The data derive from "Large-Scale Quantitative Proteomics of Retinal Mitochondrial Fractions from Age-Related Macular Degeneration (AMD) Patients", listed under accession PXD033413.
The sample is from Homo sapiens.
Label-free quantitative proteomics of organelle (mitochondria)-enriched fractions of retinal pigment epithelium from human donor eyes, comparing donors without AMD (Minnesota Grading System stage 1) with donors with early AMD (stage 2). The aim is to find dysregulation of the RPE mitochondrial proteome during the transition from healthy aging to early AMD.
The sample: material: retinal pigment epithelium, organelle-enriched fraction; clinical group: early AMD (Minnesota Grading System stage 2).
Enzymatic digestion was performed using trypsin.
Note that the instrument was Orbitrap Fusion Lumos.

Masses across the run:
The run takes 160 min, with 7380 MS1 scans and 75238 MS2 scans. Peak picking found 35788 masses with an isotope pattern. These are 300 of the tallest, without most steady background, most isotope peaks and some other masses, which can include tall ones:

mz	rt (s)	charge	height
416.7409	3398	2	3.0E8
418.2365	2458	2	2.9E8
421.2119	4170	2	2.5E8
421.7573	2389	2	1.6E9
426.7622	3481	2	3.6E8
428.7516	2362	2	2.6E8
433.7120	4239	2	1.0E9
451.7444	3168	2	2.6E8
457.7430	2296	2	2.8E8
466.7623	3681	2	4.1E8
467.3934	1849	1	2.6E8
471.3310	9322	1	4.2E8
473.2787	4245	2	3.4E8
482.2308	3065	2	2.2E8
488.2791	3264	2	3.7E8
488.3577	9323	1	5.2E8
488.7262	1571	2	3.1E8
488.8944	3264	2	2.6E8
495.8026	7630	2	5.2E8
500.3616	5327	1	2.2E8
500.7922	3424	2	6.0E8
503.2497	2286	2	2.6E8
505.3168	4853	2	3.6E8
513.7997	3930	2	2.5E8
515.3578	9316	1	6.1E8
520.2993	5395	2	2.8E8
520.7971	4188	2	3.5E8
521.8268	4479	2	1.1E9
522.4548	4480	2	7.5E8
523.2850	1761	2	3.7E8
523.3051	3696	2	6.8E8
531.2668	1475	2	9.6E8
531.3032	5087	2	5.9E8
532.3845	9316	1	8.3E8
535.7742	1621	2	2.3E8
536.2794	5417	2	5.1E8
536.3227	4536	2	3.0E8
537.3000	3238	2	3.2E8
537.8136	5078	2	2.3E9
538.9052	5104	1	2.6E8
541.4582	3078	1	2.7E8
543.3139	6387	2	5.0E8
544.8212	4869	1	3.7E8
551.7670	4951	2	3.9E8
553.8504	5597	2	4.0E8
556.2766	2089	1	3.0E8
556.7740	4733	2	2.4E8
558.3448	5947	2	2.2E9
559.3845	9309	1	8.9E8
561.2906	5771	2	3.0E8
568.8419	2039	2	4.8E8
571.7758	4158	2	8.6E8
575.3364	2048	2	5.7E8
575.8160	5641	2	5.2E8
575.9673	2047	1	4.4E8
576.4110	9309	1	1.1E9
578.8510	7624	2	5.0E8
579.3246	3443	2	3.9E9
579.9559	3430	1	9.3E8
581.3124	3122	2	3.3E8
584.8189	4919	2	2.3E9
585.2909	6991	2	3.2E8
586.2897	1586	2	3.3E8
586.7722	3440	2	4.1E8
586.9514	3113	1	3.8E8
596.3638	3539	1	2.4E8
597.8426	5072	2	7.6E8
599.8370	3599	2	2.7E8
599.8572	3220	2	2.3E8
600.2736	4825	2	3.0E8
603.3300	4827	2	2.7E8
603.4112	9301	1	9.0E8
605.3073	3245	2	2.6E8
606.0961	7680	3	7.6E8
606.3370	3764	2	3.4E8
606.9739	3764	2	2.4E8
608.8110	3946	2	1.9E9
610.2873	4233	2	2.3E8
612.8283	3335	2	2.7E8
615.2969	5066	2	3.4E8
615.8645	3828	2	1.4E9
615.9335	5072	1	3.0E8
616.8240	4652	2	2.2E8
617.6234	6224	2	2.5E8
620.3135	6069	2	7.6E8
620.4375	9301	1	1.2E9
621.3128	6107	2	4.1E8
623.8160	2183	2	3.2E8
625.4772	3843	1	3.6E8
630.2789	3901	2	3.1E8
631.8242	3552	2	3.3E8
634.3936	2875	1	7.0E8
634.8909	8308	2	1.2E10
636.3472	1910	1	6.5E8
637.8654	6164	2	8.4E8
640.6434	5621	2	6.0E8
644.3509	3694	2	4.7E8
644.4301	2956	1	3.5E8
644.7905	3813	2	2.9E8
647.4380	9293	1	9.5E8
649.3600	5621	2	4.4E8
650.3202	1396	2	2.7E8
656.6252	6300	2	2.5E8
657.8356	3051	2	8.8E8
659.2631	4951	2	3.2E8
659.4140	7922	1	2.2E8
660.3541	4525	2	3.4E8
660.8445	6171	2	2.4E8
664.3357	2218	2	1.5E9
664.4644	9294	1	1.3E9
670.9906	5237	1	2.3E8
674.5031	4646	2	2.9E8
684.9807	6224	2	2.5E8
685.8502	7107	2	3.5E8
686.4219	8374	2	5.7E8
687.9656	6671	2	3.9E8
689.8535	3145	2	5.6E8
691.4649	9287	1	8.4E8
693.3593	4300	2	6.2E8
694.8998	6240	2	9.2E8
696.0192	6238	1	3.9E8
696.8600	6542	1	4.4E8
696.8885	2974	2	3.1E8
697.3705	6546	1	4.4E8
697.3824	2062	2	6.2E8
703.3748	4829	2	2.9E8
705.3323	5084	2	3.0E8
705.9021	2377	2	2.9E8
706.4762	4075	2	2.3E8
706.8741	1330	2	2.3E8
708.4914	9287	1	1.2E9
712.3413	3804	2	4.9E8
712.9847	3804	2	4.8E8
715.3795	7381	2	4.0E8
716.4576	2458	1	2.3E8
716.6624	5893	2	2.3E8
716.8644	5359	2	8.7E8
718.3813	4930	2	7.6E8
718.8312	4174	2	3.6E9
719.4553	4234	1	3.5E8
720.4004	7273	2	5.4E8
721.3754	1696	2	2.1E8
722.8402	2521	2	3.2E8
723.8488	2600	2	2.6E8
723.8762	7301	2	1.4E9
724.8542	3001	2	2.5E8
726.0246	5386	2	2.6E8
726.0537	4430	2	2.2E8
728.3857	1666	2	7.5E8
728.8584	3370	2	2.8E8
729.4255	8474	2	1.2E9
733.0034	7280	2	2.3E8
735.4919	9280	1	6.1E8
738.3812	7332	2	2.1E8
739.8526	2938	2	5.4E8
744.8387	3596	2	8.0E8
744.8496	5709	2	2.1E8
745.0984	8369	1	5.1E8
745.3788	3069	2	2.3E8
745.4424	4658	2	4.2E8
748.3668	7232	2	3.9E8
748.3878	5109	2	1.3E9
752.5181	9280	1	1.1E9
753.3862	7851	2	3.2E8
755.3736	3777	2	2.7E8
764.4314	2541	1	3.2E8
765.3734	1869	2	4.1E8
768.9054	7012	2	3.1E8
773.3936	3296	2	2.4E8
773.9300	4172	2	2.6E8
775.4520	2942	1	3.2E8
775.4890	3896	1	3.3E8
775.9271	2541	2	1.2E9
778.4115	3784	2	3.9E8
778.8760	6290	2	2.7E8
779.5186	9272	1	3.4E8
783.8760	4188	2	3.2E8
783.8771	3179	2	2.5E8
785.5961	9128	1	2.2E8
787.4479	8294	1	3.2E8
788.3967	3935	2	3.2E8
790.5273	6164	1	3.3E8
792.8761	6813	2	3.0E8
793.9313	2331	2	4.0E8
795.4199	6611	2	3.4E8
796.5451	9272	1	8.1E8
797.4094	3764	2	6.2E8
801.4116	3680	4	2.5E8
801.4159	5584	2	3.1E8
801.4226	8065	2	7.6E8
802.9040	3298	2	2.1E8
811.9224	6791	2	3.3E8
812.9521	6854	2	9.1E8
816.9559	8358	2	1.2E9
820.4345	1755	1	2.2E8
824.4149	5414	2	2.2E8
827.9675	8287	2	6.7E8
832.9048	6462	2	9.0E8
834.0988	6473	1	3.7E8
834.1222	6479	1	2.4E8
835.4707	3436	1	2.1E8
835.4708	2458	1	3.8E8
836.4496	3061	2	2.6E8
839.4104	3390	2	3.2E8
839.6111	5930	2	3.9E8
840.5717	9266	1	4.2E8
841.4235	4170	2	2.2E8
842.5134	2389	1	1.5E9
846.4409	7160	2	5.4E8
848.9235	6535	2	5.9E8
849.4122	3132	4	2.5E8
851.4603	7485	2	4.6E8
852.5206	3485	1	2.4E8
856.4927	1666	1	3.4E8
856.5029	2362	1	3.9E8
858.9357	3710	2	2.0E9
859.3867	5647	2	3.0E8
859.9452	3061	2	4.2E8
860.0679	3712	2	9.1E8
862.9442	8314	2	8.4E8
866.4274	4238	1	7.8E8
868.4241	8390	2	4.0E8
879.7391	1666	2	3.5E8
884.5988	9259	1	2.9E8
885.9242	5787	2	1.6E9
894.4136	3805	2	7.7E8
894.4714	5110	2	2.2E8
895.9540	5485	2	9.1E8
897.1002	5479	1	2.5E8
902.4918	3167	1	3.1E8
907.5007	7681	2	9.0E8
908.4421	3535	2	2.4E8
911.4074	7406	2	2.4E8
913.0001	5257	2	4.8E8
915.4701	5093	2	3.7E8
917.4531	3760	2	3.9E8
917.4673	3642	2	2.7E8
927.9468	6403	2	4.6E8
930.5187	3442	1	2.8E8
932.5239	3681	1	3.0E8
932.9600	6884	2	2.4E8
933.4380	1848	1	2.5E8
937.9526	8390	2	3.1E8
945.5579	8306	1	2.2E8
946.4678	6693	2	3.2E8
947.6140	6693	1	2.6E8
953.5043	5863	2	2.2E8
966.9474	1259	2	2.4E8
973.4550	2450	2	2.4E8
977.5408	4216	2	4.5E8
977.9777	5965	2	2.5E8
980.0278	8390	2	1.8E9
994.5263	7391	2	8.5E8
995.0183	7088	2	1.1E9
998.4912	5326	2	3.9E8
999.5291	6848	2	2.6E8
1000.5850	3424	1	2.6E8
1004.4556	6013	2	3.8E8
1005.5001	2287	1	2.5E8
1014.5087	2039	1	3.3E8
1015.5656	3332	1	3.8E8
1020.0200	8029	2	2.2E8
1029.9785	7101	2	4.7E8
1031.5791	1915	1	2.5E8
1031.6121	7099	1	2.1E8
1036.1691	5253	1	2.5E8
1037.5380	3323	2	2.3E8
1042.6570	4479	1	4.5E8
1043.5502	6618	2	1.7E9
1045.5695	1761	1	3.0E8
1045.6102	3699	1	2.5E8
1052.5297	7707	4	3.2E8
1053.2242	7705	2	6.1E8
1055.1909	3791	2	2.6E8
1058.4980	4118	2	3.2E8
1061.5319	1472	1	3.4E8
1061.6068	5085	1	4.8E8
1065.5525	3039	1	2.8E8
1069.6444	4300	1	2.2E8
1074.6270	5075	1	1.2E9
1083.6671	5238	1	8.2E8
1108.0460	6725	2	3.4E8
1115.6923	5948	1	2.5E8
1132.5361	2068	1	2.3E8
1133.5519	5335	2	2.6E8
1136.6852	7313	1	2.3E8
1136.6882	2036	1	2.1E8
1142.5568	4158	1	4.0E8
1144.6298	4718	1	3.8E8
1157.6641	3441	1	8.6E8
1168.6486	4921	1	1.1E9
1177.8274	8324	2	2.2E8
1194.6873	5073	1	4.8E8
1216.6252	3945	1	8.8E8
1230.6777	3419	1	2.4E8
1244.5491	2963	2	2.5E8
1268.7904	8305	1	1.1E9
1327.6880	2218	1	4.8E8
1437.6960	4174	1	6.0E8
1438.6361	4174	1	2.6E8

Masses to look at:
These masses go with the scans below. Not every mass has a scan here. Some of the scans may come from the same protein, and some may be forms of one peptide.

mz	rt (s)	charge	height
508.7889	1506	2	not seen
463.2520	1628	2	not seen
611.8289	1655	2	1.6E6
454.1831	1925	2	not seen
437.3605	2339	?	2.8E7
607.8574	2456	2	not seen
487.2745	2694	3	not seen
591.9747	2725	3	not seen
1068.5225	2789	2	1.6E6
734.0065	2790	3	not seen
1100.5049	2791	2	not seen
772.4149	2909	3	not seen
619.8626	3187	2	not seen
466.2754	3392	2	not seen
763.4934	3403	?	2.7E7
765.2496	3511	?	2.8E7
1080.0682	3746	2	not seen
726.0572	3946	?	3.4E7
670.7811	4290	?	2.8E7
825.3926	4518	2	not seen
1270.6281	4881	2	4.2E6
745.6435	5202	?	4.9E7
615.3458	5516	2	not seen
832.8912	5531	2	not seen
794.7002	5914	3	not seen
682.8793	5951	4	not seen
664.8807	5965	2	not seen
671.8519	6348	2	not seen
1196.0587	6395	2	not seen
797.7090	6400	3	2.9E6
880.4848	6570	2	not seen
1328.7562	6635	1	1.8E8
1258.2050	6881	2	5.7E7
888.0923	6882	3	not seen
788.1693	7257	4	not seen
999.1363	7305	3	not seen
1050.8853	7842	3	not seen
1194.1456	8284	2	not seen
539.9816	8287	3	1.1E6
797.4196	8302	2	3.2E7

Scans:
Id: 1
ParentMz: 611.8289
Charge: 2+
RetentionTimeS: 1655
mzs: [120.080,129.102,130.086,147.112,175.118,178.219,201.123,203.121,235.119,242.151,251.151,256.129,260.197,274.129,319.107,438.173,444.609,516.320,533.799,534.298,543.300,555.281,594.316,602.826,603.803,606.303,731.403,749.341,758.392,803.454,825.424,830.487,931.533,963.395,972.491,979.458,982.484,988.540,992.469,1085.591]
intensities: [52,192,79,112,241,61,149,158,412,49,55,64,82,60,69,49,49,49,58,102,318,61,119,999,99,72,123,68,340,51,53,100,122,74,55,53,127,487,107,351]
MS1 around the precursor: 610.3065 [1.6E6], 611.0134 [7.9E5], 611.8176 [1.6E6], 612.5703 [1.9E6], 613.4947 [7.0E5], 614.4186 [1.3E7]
Assignment: HPGTVQSELVR, 99%
Identified fragments:
  175.12 y1+
  516.32 y4+
  731.40 y6+
  931.53 y8+
  988.54 y9+
  1085.59 y10+
  543.30 y10++
  235.12 b2+
  534.30 y10-H2O++
  274.13 b3-H2O+
  602.83 prec-H2O++
  201.12 internal TV
  256.13 internal PGT

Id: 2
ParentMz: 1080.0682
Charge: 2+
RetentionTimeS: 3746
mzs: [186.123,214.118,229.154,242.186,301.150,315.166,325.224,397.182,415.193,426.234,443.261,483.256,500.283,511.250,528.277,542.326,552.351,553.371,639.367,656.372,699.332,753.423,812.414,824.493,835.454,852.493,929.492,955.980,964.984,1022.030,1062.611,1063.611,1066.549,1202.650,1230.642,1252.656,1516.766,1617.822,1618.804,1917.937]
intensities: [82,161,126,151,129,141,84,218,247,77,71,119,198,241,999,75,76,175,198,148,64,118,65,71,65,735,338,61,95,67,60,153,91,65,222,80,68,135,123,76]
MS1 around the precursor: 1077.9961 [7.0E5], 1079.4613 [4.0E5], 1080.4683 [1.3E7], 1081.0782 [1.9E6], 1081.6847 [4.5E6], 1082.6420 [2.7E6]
Assignment: LKGSGVTTYSVHPGTVQSELV, 90%
Identified fragments:
  929.49 y9+
  1066.55 y10+
  1252.66 y12+
  1516.77 y14+
  1617.82 y15+
  1917.94 y19+
  242.19 b2+
  443.26 b5+
  542.33 b6+
  1230.64 b12+
  964.98 b19++
  656.37 y6-H2O+
  426.23 b5-NH3+
  955.98 b19-H2O++
  1202.65 a12+
  301.15 internal GSGV
  315.17 internal VQS
  483.26 internal PGTVQ

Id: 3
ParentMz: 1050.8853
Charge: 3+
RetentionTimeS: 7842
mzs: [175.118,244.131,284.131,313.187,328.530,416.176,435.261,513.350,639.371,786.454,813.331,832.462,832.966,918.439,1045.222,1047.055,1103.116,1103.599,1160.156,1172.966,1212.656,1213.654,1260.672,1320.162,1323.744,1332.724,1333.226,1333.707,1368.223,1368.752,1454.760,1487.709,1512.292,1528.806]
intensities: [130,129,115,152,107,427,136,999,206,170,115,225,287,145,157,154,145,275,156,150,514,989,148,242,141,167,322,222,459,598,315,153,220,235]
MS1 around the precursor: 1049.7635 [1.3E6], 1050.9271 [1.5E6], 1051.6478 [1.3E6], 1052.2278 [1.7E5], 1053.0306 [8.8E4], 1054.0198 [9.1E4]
Assignment: KDGN[+0.9840]ASGTTLLEALDC[+57.0215]ILPPTRPTDKPLR, 30%
Identified fragments:
  175.12 y1+
  513.35 y4+
  639.37 y11++
  832.46 y14++
  1103.12 y19++
  1260.67 y22++
  1332.72 y24++
  1368.22 y25++
  244.13 b2+
  416.18 b4+
  1487.71 b15+
  1045.22 prec-NH3+++
  832.97 y14++ iso1
  1333.23 y24++ iso1

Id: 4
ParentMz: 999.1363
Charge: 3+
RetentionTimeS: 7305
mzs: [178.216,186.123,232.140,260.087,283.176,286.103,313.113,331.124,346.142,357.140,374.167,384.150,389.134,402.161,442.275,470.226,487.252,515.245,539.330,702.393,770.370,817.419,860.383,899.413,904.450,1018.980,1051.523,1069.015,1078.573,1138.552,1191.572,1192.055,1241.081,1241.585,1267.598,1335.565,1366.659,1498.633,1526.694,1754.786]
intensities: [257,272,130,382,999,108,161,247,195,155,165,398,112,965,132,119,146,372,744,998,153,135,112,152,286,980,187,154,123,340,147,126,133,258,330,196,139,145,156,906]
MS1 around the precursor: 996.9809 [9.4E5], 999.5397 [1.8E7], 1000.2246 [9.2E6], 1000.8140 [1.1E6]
Assignment: SGDAAIVDMVPGKPMC[+57.0215]VESFSDYPPLGR, 99%
Identified fragments:
  232.14 y2+
  442.28 y4+
  539.33 y5+
  702.39 y6+
  817.42 y7+
  904.45 y8+
  1051.52 y9+
  1138.55 y10+
  1267.60 y11+
  1366.66 y12+
  1526.69 y13+
  1754.79 y15+
  1018.98 y18++
  1241.08 y22++
  260.09 b3+
  331.12 b4+
  402.16 b5+
  515.25 b6+
  860.38 b9+
  313.11 b4-H2O+
  384.15 b5-H2O+
  374.17 a5+
  487.25 a6+
  186.12 internal GK
  283.18 internal PGK
  346.14 internal VDM
  389.13 internal PMC[+57.0215]
  1241.59 y22++ iso1

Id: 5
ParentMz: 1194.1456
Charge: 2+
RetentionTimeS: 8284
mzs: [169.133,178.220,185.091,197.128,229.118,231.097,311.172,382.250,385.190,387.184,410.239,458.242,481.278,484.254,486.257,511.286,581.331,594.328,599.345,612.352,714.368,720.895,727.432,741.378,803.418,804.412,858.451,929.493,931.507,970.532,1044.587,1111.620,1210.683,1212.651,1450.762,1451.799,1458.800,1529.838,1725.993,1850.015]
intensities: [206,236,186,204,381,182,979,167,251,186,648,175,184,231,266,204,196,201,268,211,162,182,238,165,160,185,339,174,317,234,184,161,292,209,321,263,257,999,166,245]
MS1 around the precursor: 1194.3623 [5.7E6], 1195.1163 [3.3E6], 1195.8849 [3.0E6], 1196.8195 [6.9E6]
Assignment: VETGVLKPGMVVTFAPVNVTTEV, 90%
Identified fragments:
  858.45 y8+
  929.49 y9+
  229.12 b2+
  387.18 b4+
  486.26 b5+
  599.35 b6+
  727.43 b7+
  1111.62 b11+
  1210.68 b12+
  1458.80 b14+
  1529.84 b15+
  581.33 b6-H2O+
  720.90 b14-H2O++
  311.17 internal PVN
  385.19 internal PGMV
  410.24 internal PVNV
  511.29 internal PVNVT

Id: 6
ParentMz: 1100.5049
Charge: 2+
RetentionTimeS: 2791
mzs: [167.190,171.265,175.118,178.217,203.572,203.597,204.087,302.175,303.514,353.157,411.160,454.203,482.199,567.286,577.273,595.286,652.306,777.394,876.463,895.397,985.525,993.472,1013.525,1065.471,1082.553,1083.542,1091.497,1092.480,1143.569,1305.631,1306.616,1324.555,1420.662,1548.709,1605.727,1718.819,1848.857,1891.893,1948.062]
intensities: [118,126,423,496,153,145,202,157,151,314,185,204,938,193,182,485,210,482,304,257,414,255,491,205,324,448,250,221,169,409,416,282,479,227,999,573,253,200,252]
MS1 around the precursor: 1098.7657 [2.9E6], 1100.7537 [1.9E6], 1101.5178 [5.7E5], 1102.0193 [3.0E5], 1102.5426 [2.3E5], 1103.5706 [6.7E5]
Assignment: AGSHELGQDYEHVTMLQER, 99%
Identified fragments:
  175.12 y1+
  777.39 y6+
  876.46 y7+
  1013.53 y8+
  1305.63 y10+
  1420.66 y11+
  1548.71 y12+
  1605.73 y13+
  1718.82 y14+
  353.16 b4+
  482.20 b5+
  595.29 b6+
  652.31 b7+
  895.40 b9+
  1324.56 b12+
  577.27 b6-H2O+
  454.20 a5+
  567.29 a6+
  1091.50 prec-H2O++
  411.16 internal GSHE

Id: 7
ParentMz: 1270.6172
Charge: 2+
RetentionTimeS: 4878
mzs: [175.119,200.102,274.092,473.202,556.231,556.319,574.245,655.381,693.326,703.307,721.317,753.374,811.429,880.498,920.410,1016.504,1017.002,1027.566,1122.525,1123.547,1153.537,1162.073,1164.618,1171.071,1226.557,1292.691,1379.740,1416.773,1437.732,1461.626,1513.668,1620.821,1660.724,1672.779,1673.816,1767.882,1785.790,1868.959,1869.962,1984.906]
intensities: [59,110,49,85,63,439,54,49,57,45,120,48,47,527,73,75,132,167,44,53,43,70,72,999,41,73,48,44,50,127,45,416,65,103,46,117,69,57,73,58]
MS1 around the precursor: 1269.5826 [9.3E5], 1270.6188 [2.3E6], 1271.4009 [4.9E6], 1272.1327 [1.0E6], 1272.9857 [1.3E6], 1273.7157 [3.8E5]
Assignment: AQPPDYTFPSGSGAHFPQVPGGAVR, 99%
Identified fragments:
  175.12 y1+
  556.32 y6+
  655.38 y7+
  880.50 y9+
  1027.57 y10+
  1164.62 y11+
  1292.69 y13+
  1379.74 y14+
  1620.82 y17+
  1767.88 y18+
  1868.96 y19+
  1016.50 y20++
  1122.53 y22++
  1171.07 y23++
  200.10 b2+
  920.41 b8+
  1513.67 b15+
  1660.72 b16+
  1984.91 b19+
  753.37 y16-H2O++
  1162.07 y23-H2O++
  473.20 internal PPDY
  721.32 internal PPDYTF
  1017.00 y20++ iso1
  1869.96 y19+ iso1

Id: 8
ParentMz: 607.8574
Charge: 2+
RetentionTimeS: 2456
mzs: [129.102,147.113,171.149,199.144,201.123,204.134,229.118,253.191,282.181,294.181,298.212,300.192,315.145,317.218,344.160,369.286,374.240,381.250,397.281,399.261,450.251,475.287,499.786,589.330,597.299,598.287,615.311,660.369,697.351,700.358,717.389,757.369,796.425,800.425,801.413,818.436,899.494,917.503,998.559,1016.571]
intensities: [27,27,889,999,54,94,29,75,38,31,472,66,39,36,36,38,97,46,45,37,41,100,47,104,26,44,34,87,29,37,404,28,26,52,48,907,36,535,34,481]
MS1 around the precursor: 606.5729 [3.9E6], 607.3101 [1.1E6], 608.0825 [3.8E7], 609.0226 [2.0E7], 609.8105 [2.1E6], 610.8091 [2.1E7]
Assignment: VVVVTGANTGIGK, 99%
Identified fragments:
  147.11 y1+
  204.13 y2+
  317.22 y3+
  374.24 y4+
  475.29 y5+
  589.33 y6+
  660.37 y7+
  717.39 y8+
  818.44 y9+
  917.50 y10+
  1016.57 y11+
  199.14 b2+
  298.21 b3+
  397.28 b4+
  129.10 y1-H2O+
  300.19 y3-NH3+
  700.36 y8-NH3+
  800.43 y9-H2O+
  801.41 y9-NH3+
  899.49 y10-H2O+
  450.25 y10-H2O++
  998.56 y11-H2O+
  499.79 y11-H2O++
  171.15 a2+
  369.29 a4+
  201.12 internal VT
  399.26 internal VVVT

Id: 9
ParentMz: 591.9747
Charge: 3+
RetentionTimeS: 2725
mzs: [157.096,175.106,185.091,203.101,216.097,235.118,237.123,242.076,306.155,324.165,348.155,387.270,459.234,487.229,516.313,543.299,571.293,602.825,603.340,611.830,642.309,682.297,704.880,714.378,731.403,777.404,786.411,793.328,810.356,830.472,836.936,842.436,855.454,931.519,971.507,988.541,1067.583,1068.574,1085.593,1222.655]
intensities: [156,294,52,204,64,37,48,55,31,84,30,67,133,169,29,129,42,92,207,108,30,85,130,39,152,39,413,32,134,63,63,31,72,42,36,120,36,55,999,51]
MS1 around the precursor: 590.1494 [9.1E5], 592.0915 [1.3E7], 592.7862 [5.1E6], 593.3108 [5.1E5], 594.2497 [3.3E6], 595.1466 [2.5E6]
Relative to scan 1, the neutral mass is about 551.26 Da heavier. Shared peaks include scan 1's y4+, y6+, y8+, y9+, y10+ and y10++.
Assignment: TTYSVHPGTVQSELVR, 99%
Identified fragments:
  387.27 y3+
  516.31 y4+
  603.34 y5+
  731.40 y6+
  830.47 y7+
  931.52 y8+
  988.54 y9+
  1085.59 y10+
  543.30 y10++
  1222.66 y11+
  611.83 y11++
  704.88 y13++
  786.41 y14++
  836.94 y15++
  203.10 b2+
  714.38 y6-NH3+
  971.51 y9-NH3+
  1067.58 y10-H2O+
  1068.57 y10-NH3+
  602.83 y11-H2O++
  777.40 y14-H2O++
  185.09 b2-H2O+
  348.16 b3-H2O+
  175.11 a2+
  216.10 internal QS
  235.12 internal HP
  306.16 internal SVH-H2O
  324.17 internal SVH
  487.23 internal YSVH

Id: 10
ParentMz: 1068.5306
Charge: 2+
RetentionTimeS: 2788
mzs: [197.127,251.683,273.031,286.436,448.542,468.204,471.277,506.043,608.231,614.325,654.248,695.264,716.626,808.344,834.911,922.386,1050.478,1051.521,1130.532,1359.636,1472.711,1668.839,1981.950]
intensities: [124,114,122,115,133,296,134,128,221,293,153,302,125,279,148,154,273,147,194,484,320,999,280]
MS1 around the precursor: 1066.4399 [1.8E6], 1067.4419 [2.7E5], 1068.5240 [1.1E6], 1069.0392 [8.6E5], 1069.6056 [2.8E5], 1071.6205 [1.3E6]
Assignment: GPPSEPVLTQTSEQAPSSAPR, 90%
Identified fragments:
  614.33 y6+
  1130.53 y11+
  1359.64 y13+
  1472.71 y14+
  1668.84 y16+
  1981.95 y19+
  468.20 b5+
  197.13 internal PV

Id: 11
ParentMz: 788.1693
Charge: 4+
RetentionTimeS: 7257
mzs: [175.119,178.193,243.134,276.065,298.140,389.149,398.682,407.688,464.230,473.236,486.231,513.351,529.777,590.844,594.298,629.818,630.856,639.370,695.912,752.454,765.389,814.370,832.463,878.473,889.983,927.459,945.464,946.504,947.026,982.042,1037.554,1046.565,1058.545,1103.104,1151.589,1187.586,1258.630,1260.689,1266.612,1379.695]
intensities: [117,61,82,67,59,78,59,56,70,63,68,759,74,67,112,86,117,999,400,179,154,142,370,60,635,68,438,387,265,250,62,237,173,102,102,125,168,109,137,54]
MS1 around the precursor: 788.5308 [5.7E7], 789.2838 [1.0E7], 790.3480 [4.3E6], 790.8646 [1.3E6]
Assignment: KDGNASGTTLLEALDC[+57.0215]ILPPTRPTDKPLR, 99%
Identified fragments:
  175.12 y1+
  513.35 y4+
  590.84 y10++
  639.37 y11++
  695.91 y12++
  752.45 y13++
  832.46 y14++
  889.98 y15++
  982.04 y17++
  1046.57 y18++
  1103.10 y19++
  1260.69 y22++
  486.23 b5+
  945.46 b10+
  473.24 b10++
  1058.55 b11+
  529.78 b11++
  1187.59 b12+
  594.30 b12++
  1258.63 b13+
  629.82 b13++
  630.86 y11-NH3++
  1037.55 y18-H2O++
  814.37 b9-H2O+
  407.69 b9-H2O++
  927.46 b10-H2O+
  464.23 b10-H2O++
  243.13 internal LE
  276.07 internal DC[+57.0215]
  389.15 internal LDC[+57.0215]

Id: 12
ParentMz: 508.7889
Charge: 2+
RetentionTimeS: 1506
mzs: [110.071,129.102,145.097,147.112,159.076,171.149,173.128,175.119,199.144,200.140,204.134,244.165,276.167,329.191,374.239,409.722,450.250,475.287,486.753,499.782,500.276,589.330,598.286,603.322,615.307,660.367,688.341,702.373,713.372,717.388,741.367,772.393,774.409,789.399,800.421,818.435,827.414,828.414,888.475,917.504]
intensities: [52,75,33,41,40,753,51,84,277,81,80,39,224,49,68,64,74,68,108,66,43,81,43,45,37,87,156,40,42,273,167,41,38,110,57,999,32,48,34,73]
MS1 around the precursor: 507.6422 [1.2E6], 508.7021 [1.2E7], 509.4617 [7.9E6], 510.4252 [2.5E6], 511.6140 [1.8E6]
Relative to scan 8, the neutral mass is about 198.14 Da lighter. Shared peaks include that scan's y2+, y4+, y5+, y6+, y7+, y8+, y9+ and y10+.
Assignment: VVTGANTGIGK, 99%
Identified fragments:
  147.11 y1+
  204.13 y2+
  374.24 y4+
  475.29 y5+
  589.33 y6+
  660.37 y7+
  717.39 y8+
  818.44 y9+
  409.72 y9++
  917.50 y10+
  199.14 b2+
  129.10 y1-H2O+
  800.42 y9-H2O+
  450.25 y10-H2O++
  171.15 a2+
  499.78 prec-H2O++
  500.28 prec-NH3++
  159.08 internal TG

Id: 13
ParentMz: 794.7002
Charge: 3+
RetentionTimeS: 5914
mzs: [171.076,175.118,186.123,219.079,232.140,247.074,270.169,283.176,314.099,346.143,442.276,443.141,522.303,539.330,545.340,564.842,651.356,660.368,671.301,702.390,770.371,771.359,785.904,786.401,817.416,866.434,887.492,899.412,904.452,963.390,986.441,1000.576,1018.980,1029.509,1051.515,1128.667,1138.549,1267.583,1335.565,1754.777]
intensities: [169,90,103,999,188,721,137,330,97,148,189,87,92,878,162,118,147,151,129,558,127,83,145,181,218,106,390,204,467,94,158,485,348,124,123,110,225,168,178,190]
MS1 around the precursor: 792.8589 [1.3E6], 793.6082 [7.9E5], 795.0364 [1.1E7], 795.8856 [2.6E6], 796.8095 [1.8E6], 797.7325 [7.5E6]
Against scan 4, the neutral mass is about 613.31 Da lighter. Shared peaks include scan 4's y6+, y7+, y8+, y9+, y10+, y11+, y15+ and y18++. Moved by the same mass: scan 4's b9+ to 247.07 (b2+ here).
Assignment: DMVPGKPMC[+57.0215]VESFSDYPPLGR, 99%
Identified fragments:
  175.12 y1+
  232.14 y2+
  442.28 y4+
  539.33 y5+
  270.17 y5++
  702.39 y6+
  817.42 y7+
  904.45 y8+
  1051.52 y9+
  1138.55 y10+
  1267.58 y11+
  1754.78 y15+
  1018.98 y18++
  247.07 b2+
  346.14 b3+
  522.30 y5-NH3+
  219.08 a2+
  186.12 internal GK
  283.18 internal PGK
  671.30 internal PGKPMC[+57.0215]

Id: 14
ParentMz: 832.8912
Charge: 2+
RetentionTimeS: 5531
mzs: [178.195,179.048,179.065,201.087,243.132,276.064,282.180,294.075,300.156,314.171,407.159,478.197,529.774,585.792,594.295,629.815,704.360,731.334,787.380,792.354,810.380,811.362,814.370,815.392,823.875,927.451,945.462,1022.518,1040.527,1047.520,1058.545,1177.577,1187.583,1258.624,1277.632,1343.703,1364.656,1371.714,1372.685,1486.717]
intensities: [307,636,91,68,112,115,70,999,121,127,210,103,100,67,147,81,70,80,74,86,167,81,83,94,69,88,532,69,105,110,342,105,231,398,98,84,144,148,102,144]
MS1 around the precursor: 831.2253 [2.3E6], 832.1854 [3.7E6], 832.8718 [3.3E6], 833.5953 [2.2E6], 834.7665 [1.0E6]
Relative to scan 11, this peptide measures about 1484.88 Da lighter. Shared peaks include scan 11's b10+, b11+, b11++, b12+, b12++, b13+ and b13++.
Assignment: KDGNASGTTLLEALDC[+57.0215], 99%
Identified fragments:
  179.05 y1+
  294.08 y2+
  407.16 y3+
  478.20 y4+
  1364.66 y13+
  731.33 b8+
  945.46 b10+
  1058.55 b11+
  529.77 b11++
  1187.58 b12+
  594.30 b12++
  1258.62 b13+
  629.82 b13++
  1371.71 b14+
  1486.72 b15+
  276.06 y2-H2O+
  815.39 y7-H2O+
  814.37 b9-H2O+
  927.45 b10-H2O+
  1040.53 b11-H2O+
  585.79 b12-NH3++
  823.88 prec-H2O++
  201.09 internal EA
  243.13 internal LE
  300.16 internal ALD
  314.17 internal LEA

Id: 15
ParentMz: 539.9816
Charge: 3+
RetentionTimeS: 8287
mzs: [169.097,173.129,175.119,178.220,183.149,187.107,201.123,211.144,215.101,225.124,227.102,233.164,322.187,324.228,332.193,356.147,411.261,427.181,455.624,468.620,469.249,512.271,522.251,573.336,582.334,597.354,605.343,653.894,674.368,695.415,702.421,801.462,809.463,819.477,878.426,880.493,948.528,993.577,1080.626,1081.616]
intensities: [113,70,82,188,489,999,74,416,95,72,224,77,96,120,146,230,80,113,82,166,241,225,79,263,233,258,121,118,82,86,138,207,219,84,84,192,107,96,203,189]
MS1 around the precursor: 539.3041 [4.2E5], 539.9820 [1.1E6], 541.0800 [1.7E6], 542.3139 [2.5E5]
Assignment: DVPLISLANILHNAK, 99%
Identified fragments:
  332.19 y3+
  469.25 y4+
  582.33 y5+
  695.42 y6+
  880.49 y8+
  993.58 y9+
  1080.63 y10+
  597.35 y11++
  653.89 y12++
  702.42 y13++
  215.10 b2+
  809.46 b8+
  201.12 y2-NH3+
  187.11 a2+
  183.15 internal PL-CO
  211.14 internal PL
  324.23 internal PLI
  411.26 internal PLIS

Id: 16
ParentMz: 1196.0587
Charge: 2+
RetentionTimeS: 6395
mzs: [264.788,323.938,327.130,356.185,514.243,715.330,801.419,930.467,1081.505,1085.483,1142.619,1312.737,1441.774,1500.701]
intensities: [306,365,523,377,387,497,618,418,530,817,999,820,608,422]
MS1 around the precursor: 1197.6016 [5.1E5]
Assignment: DNPMFDTEEGIVLESPHYAVK, 90%
Identified fragments:
  801.42 y7+
  930.47 y8+
  1142.62 y10+
  1312.74 y12+
  1441.77 y13+
  327.13 b3+

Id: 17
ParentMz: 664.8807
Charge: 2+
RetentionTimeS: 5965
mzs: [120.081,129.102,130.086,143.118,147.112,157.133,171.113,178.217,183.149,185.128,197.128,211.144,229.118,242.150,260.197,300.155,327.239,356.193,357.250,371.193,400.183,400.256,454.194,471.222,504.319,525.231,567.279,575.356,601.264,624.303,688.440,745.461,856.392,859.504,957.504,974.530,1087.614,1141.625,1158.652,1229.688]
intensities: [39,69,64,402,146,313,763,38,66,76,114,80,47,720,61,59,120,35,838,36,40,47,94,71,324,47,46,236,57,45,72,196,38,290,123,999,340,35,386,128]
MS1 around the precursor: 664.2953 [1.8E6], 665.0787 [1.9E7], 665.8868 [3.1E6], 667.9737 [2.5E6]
Assignment: VAAIDNGLAFPLK, 99%
Identified fragments:
  147.11 y1+
  260.20 y2+
  357.25 y3+
  504.32 y4+
  575.36 y5+
  688.44 y6+
  745.46 y7+
  859.50 y8+
  974.53 y9+
  1087.61 y10+
  1158.65 y11+
  1229.69 y12+
  171.11 b2+
  242.15 b3+
  129.10 y1-H2O+
  130.09 y1-NH3+
  957.50 y9-NH3+
  1141.63 y11-NH3+
  567.28 b6-NH3+
  624.30 b7-NH3+
  143.12 a2+
  157.13 internal AI-CO
  183.15 internal PL-CO
  185.13 internal AI
  211.14 internal PL
  229.12 internal ID
  300.16 internal AID
  356.19 internal NGLA
  371.19 internal AAID
  400.18 internal IDNG
  120.08 imm F

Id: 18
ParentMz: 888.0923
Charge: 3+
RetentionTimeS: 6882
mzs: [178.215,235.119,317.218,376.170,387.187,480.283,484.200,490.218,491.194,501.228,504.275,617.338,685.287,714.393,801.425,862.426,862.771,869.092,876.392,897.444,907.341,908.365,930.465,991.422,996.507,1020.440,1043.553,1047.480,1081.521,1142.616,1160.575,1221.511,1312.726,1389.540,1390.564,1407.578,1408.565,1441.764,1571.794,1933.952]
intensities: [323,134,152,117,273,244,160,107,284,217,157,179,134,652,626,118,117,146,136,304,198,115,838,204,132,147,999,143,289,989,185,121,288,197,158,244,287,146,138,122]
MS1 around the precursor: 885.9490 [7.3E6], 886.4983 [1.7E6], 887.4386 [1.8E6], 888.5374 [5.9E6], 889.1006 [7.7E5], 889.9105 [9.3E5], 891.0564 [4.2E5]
Compared with scan 16, the neutral mass is about 271.15 Da heavier. Shared peaks include scan 16's y7+, y8+, y10+, y12+ and y13+.
Assignment: TGIDNPMFDTEEGIVLESPHYAVK, 99%
Identified fragments:
  317.22 y3+
  480.28 y4+
  617.34 y5+
  714.39 y6+
  801.43 y7+
  930.47 y8+
  1043.55 y9+
  1142.62 y10+
  1312.73 y12+
  1441.76 y13+
  1933.95 y17+
  1081.52 y19++
  387.19 b4+
  501.23 b5+
  876.39 b8+
  991.42 b9+
  1221.51 b11+
  1407.58 b13+
  484.20 b5-NH3+
  1390.56 b13-NH3+
  235.12 internal PH
  376.17 internal PMF
  491.19 internal PMFD

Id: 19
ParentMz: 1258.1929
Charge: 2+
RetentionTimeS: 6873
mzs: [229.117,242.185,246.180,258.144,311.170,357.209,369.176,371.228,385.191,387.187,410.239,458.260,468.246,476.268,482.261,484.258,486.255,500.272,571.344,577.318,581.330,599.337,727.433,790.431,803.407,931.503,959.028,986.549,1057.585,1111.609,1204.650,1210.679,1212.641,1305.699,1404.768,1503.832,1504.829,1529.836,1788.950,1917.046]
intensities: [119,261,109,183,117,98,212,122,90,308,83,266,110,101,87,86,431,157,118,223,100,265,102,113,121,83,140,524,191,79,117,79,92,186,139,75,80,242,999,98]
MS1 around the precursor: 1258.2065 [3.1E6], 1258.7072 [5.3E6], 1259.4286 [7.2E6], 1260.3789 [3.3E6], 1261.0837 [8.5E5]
Against scan 5, the neutral mass is about 128.09 Da heavier. The peaks in common include scan 5's b2+, b4+, b5+, b6+, b7+, b11+, b12+ and b15+. Moved by the same mass: that scan's y8+ to 986.55 (y9+ here), y9+ to 1057.59 (y10+ here).
Assignment: VETGVLKPGMVVTFAPVNVTTEVK, 99%
Identified fragments:
  246.18 y2+
  476.27 y4+
  577.32 y5+
  790.43 y7+
  986.55 y9+
  1057.59 y10+
  1204.65 y11+
  1305.70 y12+
  1404.77 y13+
  1503.83 y14+
  1788.95 y17+
  1917.05 y18+
  959.03 y18++
  229.12 b2+
  387.19 b4+
  486.26 b5+
  599.34 b6+
  727.43 b7+
  1111.61 b11+
  1210.68 b12+
  1529.84 b15+
  357.21 y3-H2O+
  458.26 y4-H2O+
  369.18 b4-H2O+
  468.25 b5-H2O+
  581.33 b6-H2O+
  571.34 a6+
  242.19 internal LK
  258.14 internal TGV
  311.17 internal PVN
  371.23 internal TGVL
  385.19 internal PGMV
  410.24 internal PVNV
  484.26 internal PGMVV
  1504.83 y14+ iso1

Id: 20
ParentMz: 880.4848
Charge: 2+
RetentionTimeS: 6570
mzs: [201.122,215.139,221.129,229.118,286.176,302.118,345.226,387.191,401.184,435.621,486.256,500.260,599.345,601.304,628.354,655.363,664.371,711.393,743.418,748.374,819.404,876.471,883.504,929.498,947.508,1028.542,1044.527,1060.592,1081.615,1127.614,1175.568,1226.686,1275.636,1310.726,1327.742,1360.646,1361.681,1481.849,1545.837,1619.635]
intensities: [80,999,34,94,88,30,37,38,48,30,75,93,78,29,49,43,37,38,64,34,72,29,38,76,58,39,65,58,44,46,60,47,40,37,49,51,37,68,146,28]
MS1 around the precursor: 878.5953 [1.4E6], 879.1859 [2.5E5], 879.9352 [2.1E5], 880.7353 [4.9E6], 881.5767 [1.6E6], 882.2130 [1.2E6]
Compared with scan 5, this peptide measures about 627.32 Da lighter. Shared peaks include that scan's b2+, b4+, b5+ and b6+.
Assignment: VETGVLKP[+15.9949]GMVVTFAPV, 50%; else VETGVLKPGM[+15.9949]VVTFAPV, 50%
Identified fragments (first sequence):
  215.14 y2+
  286.18 y3+
  229.12 b2+
  387.19 b4+
  486.26 b5+
  599.35 b6+
  1028.54 b10+
  1127.61 b11+
  1226.69 b12+
  1327.74 b13+
  664.37 b13++
  1545.84 b15+
  655.36 b13-H2O++
  201.12 a2+
  302.12 internal P[+15.9949]GM
  401.18 internal P[+15.9949]GMV
  601.30 internal P[+15.9949]GMVVT

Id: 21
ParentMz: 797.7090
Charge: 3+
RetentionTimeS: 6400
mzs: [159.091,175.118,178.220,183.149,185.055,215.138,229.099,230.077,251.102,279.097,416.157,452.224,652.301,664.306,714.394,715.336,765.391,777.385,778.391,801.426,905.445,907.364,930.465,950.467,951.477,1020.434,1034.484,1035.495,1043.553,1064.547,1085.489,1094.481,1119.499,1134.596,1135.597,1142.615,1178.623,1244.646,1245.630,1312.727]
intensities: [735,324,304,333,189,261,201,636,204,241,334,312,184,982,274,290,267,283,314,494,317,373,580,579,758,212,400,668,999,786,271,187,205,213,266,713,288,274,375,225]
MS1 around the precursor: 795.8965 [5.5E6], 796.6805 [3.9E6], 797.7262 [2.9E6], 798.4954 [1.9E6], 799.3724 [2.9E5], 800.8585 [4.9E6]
The same neutral mass as scan 16, at another charge and at about the same time. Shared peaks include scan 16's y7+, y8+, y10+ and y12+.
Assignment: DNPMFDTEEGIVLESPHYAVK, 90%
Identified fragments:
  714.39 y6+
  801.43 y7+
  930.47 y8+
  1043.55 y9+
  1142.62 y10+
  1312.73 y12+
  230.08 b2+

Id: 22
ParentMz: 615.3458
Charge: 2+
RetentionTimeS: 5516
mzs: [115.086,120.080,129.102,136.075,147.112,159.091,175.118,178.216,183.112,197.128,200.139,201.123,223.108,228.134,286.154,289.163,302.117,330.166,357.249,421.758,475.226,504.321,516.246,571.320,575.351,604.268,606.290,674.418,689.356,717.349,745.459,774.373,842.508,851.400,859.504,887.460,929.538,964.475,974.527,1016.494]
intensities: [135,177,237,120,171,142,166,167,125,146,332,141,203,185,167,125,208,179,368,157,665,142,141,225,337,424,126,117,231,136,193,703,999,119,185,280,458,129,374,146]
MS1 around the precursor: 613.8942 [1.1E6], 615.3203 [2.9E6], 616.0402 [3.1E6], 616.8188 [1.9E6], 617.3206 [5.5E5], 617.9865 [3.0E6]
Relative to scan 17, this peptide measures about 99.07 Da lighter. Shared peaks include scan 17's y1+, y3+, y4+, y5+, y7+, y8+ and y9+.
Assignment: AAIDNGLAFPLK, 99%
Identified fragments:
  147.11 y1+
  357.25 y3+
  504.32 y4+
  575.35 y5+
  745.46 y7+
  859.50 y8+
  974.53 y9+
  129.10 y1-H2O+
  571.32 y11-NH3++
  115.09 a2+
  120.08 imm F

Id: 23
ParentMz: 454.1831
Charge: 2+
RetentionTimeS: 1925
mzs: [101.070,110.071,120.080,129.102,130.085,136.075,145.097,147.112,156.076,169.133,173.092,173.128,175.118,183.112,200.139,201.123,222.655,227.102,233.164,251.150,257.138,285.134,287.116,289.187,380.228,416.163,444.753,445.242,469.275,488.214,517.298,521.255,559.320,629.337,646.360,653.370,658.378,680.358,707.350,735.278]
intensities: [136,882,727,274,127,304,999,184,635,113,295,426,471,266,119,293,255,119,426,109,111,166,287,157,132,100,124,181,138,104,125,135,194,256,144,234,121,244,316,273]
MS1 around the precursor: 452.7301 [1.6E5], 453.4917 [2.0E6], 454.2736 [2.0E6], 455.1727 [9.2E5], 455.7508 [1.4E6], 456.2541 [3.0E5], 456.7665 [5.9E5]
Assignment: TADGFEMH, 95%
Identified fragments:
  156.08 y1+
  287.12 y2+
  416.16 y3+
  735.28 y6+
  173.09 b2+
  145.10 a2+
  110.07 imm H
  120.08 imm F

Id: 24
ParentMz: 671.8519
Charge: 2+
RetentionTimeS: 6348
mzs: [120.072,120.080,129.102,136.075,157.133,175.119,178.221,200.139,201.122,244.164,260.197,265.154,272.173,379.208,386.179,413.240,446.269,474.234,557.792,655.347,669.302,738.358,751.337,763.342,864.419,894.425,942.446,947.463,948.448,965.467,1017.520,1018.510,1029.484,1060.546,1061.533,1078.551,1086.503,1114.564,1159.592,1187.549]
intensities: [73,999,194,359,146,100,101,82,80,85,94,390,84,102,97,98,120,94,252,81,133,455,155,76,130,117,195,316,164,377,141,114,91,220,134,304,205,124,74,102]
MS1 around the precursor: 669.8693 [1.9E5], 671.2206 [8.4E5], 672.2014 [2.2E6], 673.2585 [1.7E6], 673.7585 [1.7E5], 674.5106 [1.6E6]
Assignment: ALGQEHDITLFV, 85%
Identified fragments:
  265.15 y2+
  751.34 b7+
  864.42 b8+
  965.47 b9+
  1078.55 b10+
  947.46 b9-H2O+
  948.45 b9-NH3+
  474.23 b9-H2O++
  1060.55 b10-H2O+
  1061.53 b10-NH3+
  157.13 a2+
  120.08 imm F

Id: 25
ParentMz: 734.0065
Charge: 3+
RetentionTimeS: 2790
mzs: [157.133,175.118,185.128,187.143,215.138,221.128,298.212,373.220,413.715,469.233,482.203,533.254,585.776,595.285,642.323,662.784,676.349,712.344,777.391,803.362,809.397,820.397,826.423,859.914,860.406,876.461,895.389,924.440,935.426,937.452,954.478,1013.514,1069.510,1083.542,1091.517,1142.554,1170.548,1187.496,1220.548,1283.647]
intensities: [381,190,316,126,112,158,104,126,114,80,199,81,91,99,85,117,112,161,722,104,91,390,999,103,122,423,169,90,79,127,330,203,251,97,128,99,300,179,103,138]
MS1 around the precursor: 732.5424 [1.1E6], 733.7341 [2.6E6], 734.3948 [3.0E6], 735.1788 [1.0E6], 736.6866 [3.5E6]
The same neutral mass as scan 6, at another charge and at about the same time. Shared peaks include scan 6's b5+, b6+, b9+, y1+, y6+, y7+ and y8+.
Assignment: AGSHELGQDYEHVTMLQER, 99%
Identified fragments:
  175.12 y1+
  676.35 y5+
  777.39 y6+
  876.46 y7+
  1013.51 y8+
  1142.55 y9+
  803.36 y13++
  859.91 y14++
  924.44 y15++
  482.20 b5+
  595.29 b6+
  895.39 b9+
  1187.50 b11+
  662.78 b12++

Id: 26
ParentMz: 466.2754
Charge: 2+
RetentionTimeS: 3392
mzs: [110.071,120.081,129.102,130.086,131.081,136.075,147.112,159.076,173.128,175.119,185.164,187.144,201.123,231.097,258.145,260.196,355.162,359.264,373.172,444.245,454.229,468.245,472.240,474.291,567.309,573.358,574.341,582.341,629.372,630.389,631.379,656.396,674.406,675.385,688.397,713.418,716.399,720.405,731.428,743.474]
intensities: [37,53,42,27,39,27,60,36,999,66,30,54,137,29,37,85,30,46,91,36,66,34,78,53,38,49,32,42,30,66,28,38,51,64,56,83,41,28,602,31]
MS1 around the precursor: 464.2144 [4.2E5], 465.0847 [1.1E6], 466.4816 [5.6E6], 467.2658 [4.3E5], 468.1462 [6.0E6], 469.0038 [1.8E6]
Assignment: SLGTVDVLK, 99%
Identified fragments:
  147.11 y1+
  260.20 y2+
  359.26 y3+
  474.29 y4+
  573.36 y5+
  674.41 y6+
  731.43 y7+
  201.12 b2+
  258.15 b3+
  129.10 y1-H2O+
  130.09 y1-NH3+
  656.40 y6-H2O+
  713.42 y7-H2O+
  173.13 a2+
  131.08 internal GT-CO
  159.08 internal GT
  373.17 internal GTVD

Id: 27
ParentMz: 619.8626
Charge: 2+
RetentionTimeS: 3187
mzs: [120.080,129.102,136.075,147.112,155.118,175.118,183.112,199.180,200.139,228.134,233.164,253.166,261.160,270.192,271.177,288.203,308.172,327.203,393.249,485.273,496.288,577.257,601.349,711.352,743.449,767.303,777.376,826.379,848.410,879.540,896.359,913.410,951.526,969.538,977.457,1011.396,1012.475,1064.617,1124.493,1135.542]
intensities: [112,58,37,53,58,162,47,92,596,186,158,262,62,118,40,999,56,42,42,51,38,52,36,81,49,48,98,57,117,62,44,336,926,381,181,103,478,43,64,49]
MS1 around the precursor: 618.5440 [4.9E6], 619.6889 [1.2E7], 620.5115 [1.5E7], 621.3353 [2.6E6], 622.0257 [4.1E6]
Assignment: LRPEVLQDLR, 90%
Identified fragments:
  175.12 y1+
  288.20 y2+
  743.45 y6+
  969.54 y8+
  485.27 y8++
  270.19 b2+
  496.29 b4+
  951.53 b8+
  1064.62 b9+
  271.18 y2-NH3+
  253.17 b2-NH3+
Apparently also in the isolation window: NIVSDC[+57.0215]SAFVK/2 at m/z 620.30, with y1+ 147.11, b2+ 228.13, b3+ 327.20, y3+ 393.25, y6+ 711.35, y7+ 826.38, y8+ 913.41, y9+ 1012.48

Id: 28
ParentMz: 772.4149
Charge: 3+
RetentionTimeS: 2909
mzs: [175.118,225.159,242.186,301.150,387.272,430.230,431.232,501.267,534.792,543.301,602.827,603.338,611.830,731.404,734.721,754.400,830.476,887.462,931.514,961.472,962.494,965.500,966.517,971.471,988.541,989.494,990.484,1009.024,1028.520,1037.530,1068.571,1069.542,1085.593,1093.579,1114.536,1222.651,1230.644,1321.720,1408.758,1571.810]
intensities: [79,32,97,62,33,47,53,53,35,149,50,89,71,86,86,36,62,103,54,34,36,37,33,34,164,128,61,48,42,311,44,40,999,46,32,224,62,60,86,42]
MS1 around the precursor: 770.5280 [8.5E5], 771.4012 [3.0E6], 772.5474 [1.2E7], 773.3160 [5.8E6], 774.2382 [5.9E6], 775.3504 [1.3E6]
Relative to scan 2, this peptide measures about 156.10 Da heavier. The peaks in common include scan 2's b2+ and b12+. Shifted by that mass: that scan's y9+ to 1085.59 (y10+ here), y10+ to 1222.65 (y11+ here), y12+ to 1408.76 (y13+ here).
Assignment: LKGSGVTTYSVHPGTVQSELVR, 99%
Identified fragments:
  175.12 y1+
  387.27 y3+
  603.34 y5+
  731.40 y6+
  830.48 y7+
  931.51 y8+
  988.54 y9+
  1085.59 y10+
  543.30 y10++
  1222.65 y11+
  611.83 y11++
  1321.72 y12+
  1408.76 y13+
  1571.81 y14+
  887.46 y16++
  965.50 y18++
  1009.02 y19++
  1037.53 y20++
  734.72 y21+++
  242.19 b2+
  1093.58 b11+
  1230.64 b12+
  1068.57 y10-NH3+
  534.79 y10-NH3++
  602.83 y11-H2O++
  1028.52 y20-H2O++
  225.16 b2-NH3+
  301.15 internal GSGV

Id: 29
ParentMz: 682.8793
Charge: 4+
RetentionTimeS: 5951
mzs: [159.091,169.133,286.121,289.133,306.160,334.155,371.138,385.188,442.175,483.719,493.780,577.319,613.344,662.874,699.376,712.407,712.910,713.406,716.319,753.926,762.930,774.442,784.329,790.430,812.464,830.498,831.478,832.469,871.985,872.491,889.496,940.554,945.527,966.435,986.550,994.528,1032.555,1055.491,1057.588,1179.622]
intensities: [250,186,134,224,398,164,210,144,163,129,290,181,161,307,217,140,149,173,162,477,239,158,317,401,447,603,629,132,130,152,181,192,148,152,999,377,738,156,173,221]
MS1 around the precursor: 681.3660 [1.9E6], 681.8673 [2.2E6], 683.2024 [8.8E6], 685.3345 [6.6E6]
Relative to scan 19, the neutral mass is about 213.12 Da heavier. Recurring here: scan 19's y5+, y7+, y9+ and y10+. Moved by the same mass: that scan's b5+ to 699.38 (b7+ here), b6+ to 812.46 (b8+ here), b7+ to 940.55 (b9+ here).
Assignment: GRVETGVLKPGMVVTFAPVNVTTEVK, 90%
Identified fragments:
  577.32 y5+
  790.43 y7+
  889.50 y8+
  986.55 y9+
  493.78 y9++
  1057.59 y10+
  699.38 b7+
  812.46 b8+
  940.55 b9+
  613.34 b12++
  662.87 b13++
  712.41 b14++
  762.93 b15++
  871.99 b17++
  753.93 b15-H2O++
  286.12 internal PGM
  385.19 internal PGMV
  712.91 b14++ iso1
  713.41 b14++ iso2
  872.49 b17++ iso1

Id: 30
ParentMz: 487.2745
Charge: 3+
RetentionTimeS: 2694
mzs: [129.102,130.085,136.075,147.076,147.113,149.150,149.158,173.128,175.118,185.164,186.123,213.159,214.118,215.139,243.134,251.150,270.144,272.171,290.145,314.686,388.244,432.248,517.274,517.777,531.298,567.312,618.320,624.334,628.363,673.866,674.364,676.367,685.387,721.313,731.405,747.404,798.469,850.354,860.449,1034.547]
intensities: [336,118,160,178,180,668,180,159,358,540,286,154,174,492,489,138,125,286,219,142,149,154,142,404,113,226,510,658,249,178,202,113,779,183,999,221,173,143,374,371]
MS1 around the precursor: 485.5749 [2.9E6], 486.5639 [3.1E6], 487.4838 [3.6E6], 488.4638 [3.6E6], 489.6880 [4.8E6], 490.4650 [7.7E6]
Assignment: IVNVSSLAH[+57.0215]HLGR, 35%; else IVNVSSLAHH[+57.0215]LGR, 35%
Identified fragments (first sequence):
  175.12 y1+
  676.37 y5+
  747.40 y6+
  1034.55 y9+
  517.78 y9++
  567.31 y10++
  624.33 y11++
  673.87 y12++
  213.16 b2+
  185.16 a2+
  674.36 y12++ iso1

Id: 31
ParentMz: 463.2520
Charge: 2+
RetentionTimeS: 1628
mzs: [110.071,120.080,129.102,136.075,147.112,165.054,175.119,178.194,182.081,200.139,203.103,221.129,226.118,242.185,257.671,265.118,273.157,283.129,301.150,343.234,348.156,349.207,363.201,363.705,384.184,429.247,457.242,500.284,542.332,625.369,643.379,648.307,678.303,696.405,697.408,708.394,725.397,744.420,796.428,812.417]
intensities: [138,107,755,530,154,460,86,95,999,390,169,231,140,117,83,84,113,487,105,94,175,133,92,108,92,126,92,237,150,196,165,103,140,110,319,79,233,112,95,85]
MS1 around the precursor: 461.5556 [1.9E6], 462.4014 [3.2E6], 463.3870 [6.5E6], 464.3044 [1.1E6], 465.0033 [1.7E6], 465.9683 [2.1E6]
Against scan 2, the neutral mass is about 1233.63 Da lighter. Recurring here: that scan's b2+ and b6+. Moved by the same mass: that scan's y14+ to 283.13 (y2+ here), y15+ to 384.18 (y3+ here).
Assignment: LKGSGVTTY, 99%
Identified fragments:
  182.08 y1+
  283.13 y2+
  384.18 y3+
  812.42 y8+
  242.19 b2+
  542.33 b6+
  643.38 b7+
  744.42 b8+
  265.12 y2-H2O+
  625.37 b7-H2O+
  363.71 b8-H2O++
  273.16 internal KGS
  301.15 internal GSGV
  136.08 imm Y

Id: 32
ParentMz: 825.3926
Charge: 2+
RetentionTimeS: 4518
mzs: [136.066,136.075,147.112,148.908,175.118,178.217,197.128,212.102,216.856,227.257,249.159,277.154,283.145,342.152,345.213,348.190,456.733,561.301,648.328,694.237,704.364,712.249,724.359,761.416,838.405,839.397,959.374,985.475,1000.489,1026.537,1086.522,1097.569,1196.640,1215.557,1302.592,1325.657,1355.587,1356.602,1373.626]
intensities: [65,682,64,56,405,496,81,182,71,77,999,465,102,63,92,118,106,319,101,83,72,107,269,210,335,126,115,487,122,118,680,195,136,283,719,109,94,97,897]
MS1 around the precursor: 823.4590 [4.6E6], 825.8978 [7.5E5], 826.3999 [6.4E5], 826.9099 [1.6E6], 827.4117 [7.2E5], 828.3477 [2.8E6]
Assignment: YLASETFNYSAIDR, 99%
Identified fragments:
  175.12 y1+
  561.30 y5+
  724.36 y6+
  838.41 y7+
  985.48 y8+
  1086.52 y9+
  1215.56 y10+
  1302.59 y11+
  1373.63 y12+
  277.15 b2+
  348.19 b3+
  1356.60 y12-NH3+
  249.16 a2+
  136.08 imm Y

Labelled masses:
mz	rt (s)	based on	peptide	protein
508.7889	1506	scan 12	VVTGANTGIGK	RDH11
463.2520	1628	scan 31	LKGSGVTTY	RDH11
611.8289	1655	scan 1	HPGTVQSELVR	RDH11
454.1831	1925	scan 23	TADGFEMH	RDH11
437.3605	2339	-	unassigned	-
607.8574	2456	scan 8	VVVVTGANTGIGK	RDH11
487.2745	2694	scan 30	IVNVSSLAH[+57.0215]HLGR (only a guess)	RDH11, if the peptide is right
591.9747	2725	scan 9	TTYSVHPGTVQSELVR	RDH11
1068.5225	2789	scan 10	GPPSEPVLTQTSEQAPSSAPR	PTPRD
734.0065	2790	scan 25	AGSHELGQDYEHVTMLQER	SPTBN1
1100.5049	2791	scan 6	AGSHELGQDYEHVTMLQER	SPTBN1
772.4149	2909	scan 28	LKGSGVTTYSVHPGTVQSELVR	RDH11
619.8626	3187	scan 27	LRPEVLQDLR	HPCAL1
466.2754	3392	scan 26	SLGTVDVLK	CYP20A1
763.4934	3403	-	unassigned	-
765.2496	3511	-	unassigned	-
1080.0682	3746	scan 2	LKGSGVTTYSVHPGTVQSELV	RDH11
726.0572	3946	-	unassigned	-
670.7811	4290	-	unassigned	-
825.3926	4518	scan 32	YLASETFNYSAIDR	PI4K2A
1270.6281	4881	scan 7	AQPPDYTFPSGSGAHFPQVPGGAVR	PI4K2A
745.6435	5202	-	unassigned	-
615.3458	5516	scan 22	AAIDNGLAFPLK	PI4K2A
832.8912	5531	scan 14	KDGNASGTTLLEALDC[+57.0215]	EEF1A1 (or a close relative)
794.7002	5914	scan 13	DMVPGKPMC[+57.0215]VESFSDYPPLGR	EEF1A1 (or a close relative)
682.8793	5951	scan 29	GRVETGVLKPGMVVTFAPVNVTTEVK	EEF1A1 (or a close relative)
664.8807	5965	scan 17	VAAIDNGLAFPLK	PI4K2A
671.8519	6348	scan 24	ALGQEHDITLFV	CLIC6
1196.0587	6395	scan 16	DNPMFDTEEGIVLESPHYAVK	PALS1
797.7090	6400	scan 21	DNPMFDTEEGIVLESPHYAVK	PALS1
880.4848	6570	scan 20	VETGVLKP[+15.9949]GMVVTFAPV (site uncertain)	EEF1A1 (or a close relative)
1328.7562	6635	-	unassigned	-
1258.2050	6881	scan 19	VETGVLKPGMVVTFAPVNVTTEVK	EEF1A1 (or a close relative)
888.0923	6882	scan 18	TGIDNPMFDTEEGIVLESPHYAVK	PALS1
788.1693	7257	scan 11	KDGNASGTTLLEALDC[+57.0215]ILPPTRPTDKPLR	EEF1A1 (or a close relative)
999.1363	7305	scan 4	SGDAAIVDMVPGKPMC[+57.0215]VESFSDYPPLGR	EEF1A1 (or a close relative)
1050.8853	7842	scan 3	KDGN[+0.9840]ASGTTLLEALDC[+57.0215]ILPPTRPTDKPLR (only a guess)	EEF1A1 (or a close relative), if the peptide is right
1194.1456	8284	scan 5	VETGVLKPGMVVTFAPVNVTTEV	EEF1A1 (or a close relative)
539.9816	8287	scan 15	DVPLISLANILHNAK	TTC17
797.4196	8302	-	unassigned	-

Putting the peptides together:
- Scans 1, 2, 8, 9, 12, 23, 28 and 31: 8 peptides of Retinol dehydrogenase 11 (RDH11, Q8TC12). These scans cover residues 43-55, 138-145 and 220-241 of its 318 residues. Scan 30 may belong here too.
- Scans 4, 5, 11, 13, 14, 19, 20 and 29: 8 peptides of Elongation factor 1-alpha 1 (EEF1A1, P68104). These scans cover residues 219-247, 265-290 and 396-423 of its 462 residues. Each could also come from a close relative. Scan 3 may belong here too.
- Scans 7, 17, 22 and 32: 4 peptides of Phosphatidylinositol 4-kinase type 2-alpha (PI4K2A, Q9BTU6). These scans cover residues 13-37, 215-228 and 342-354 of its 479 residues.
- Scans 16, 18 and 21: 2 peptides of Protein PALS1 (PALS1, Q8N3R9). These scans cover residues 97-120 of its 675 residues.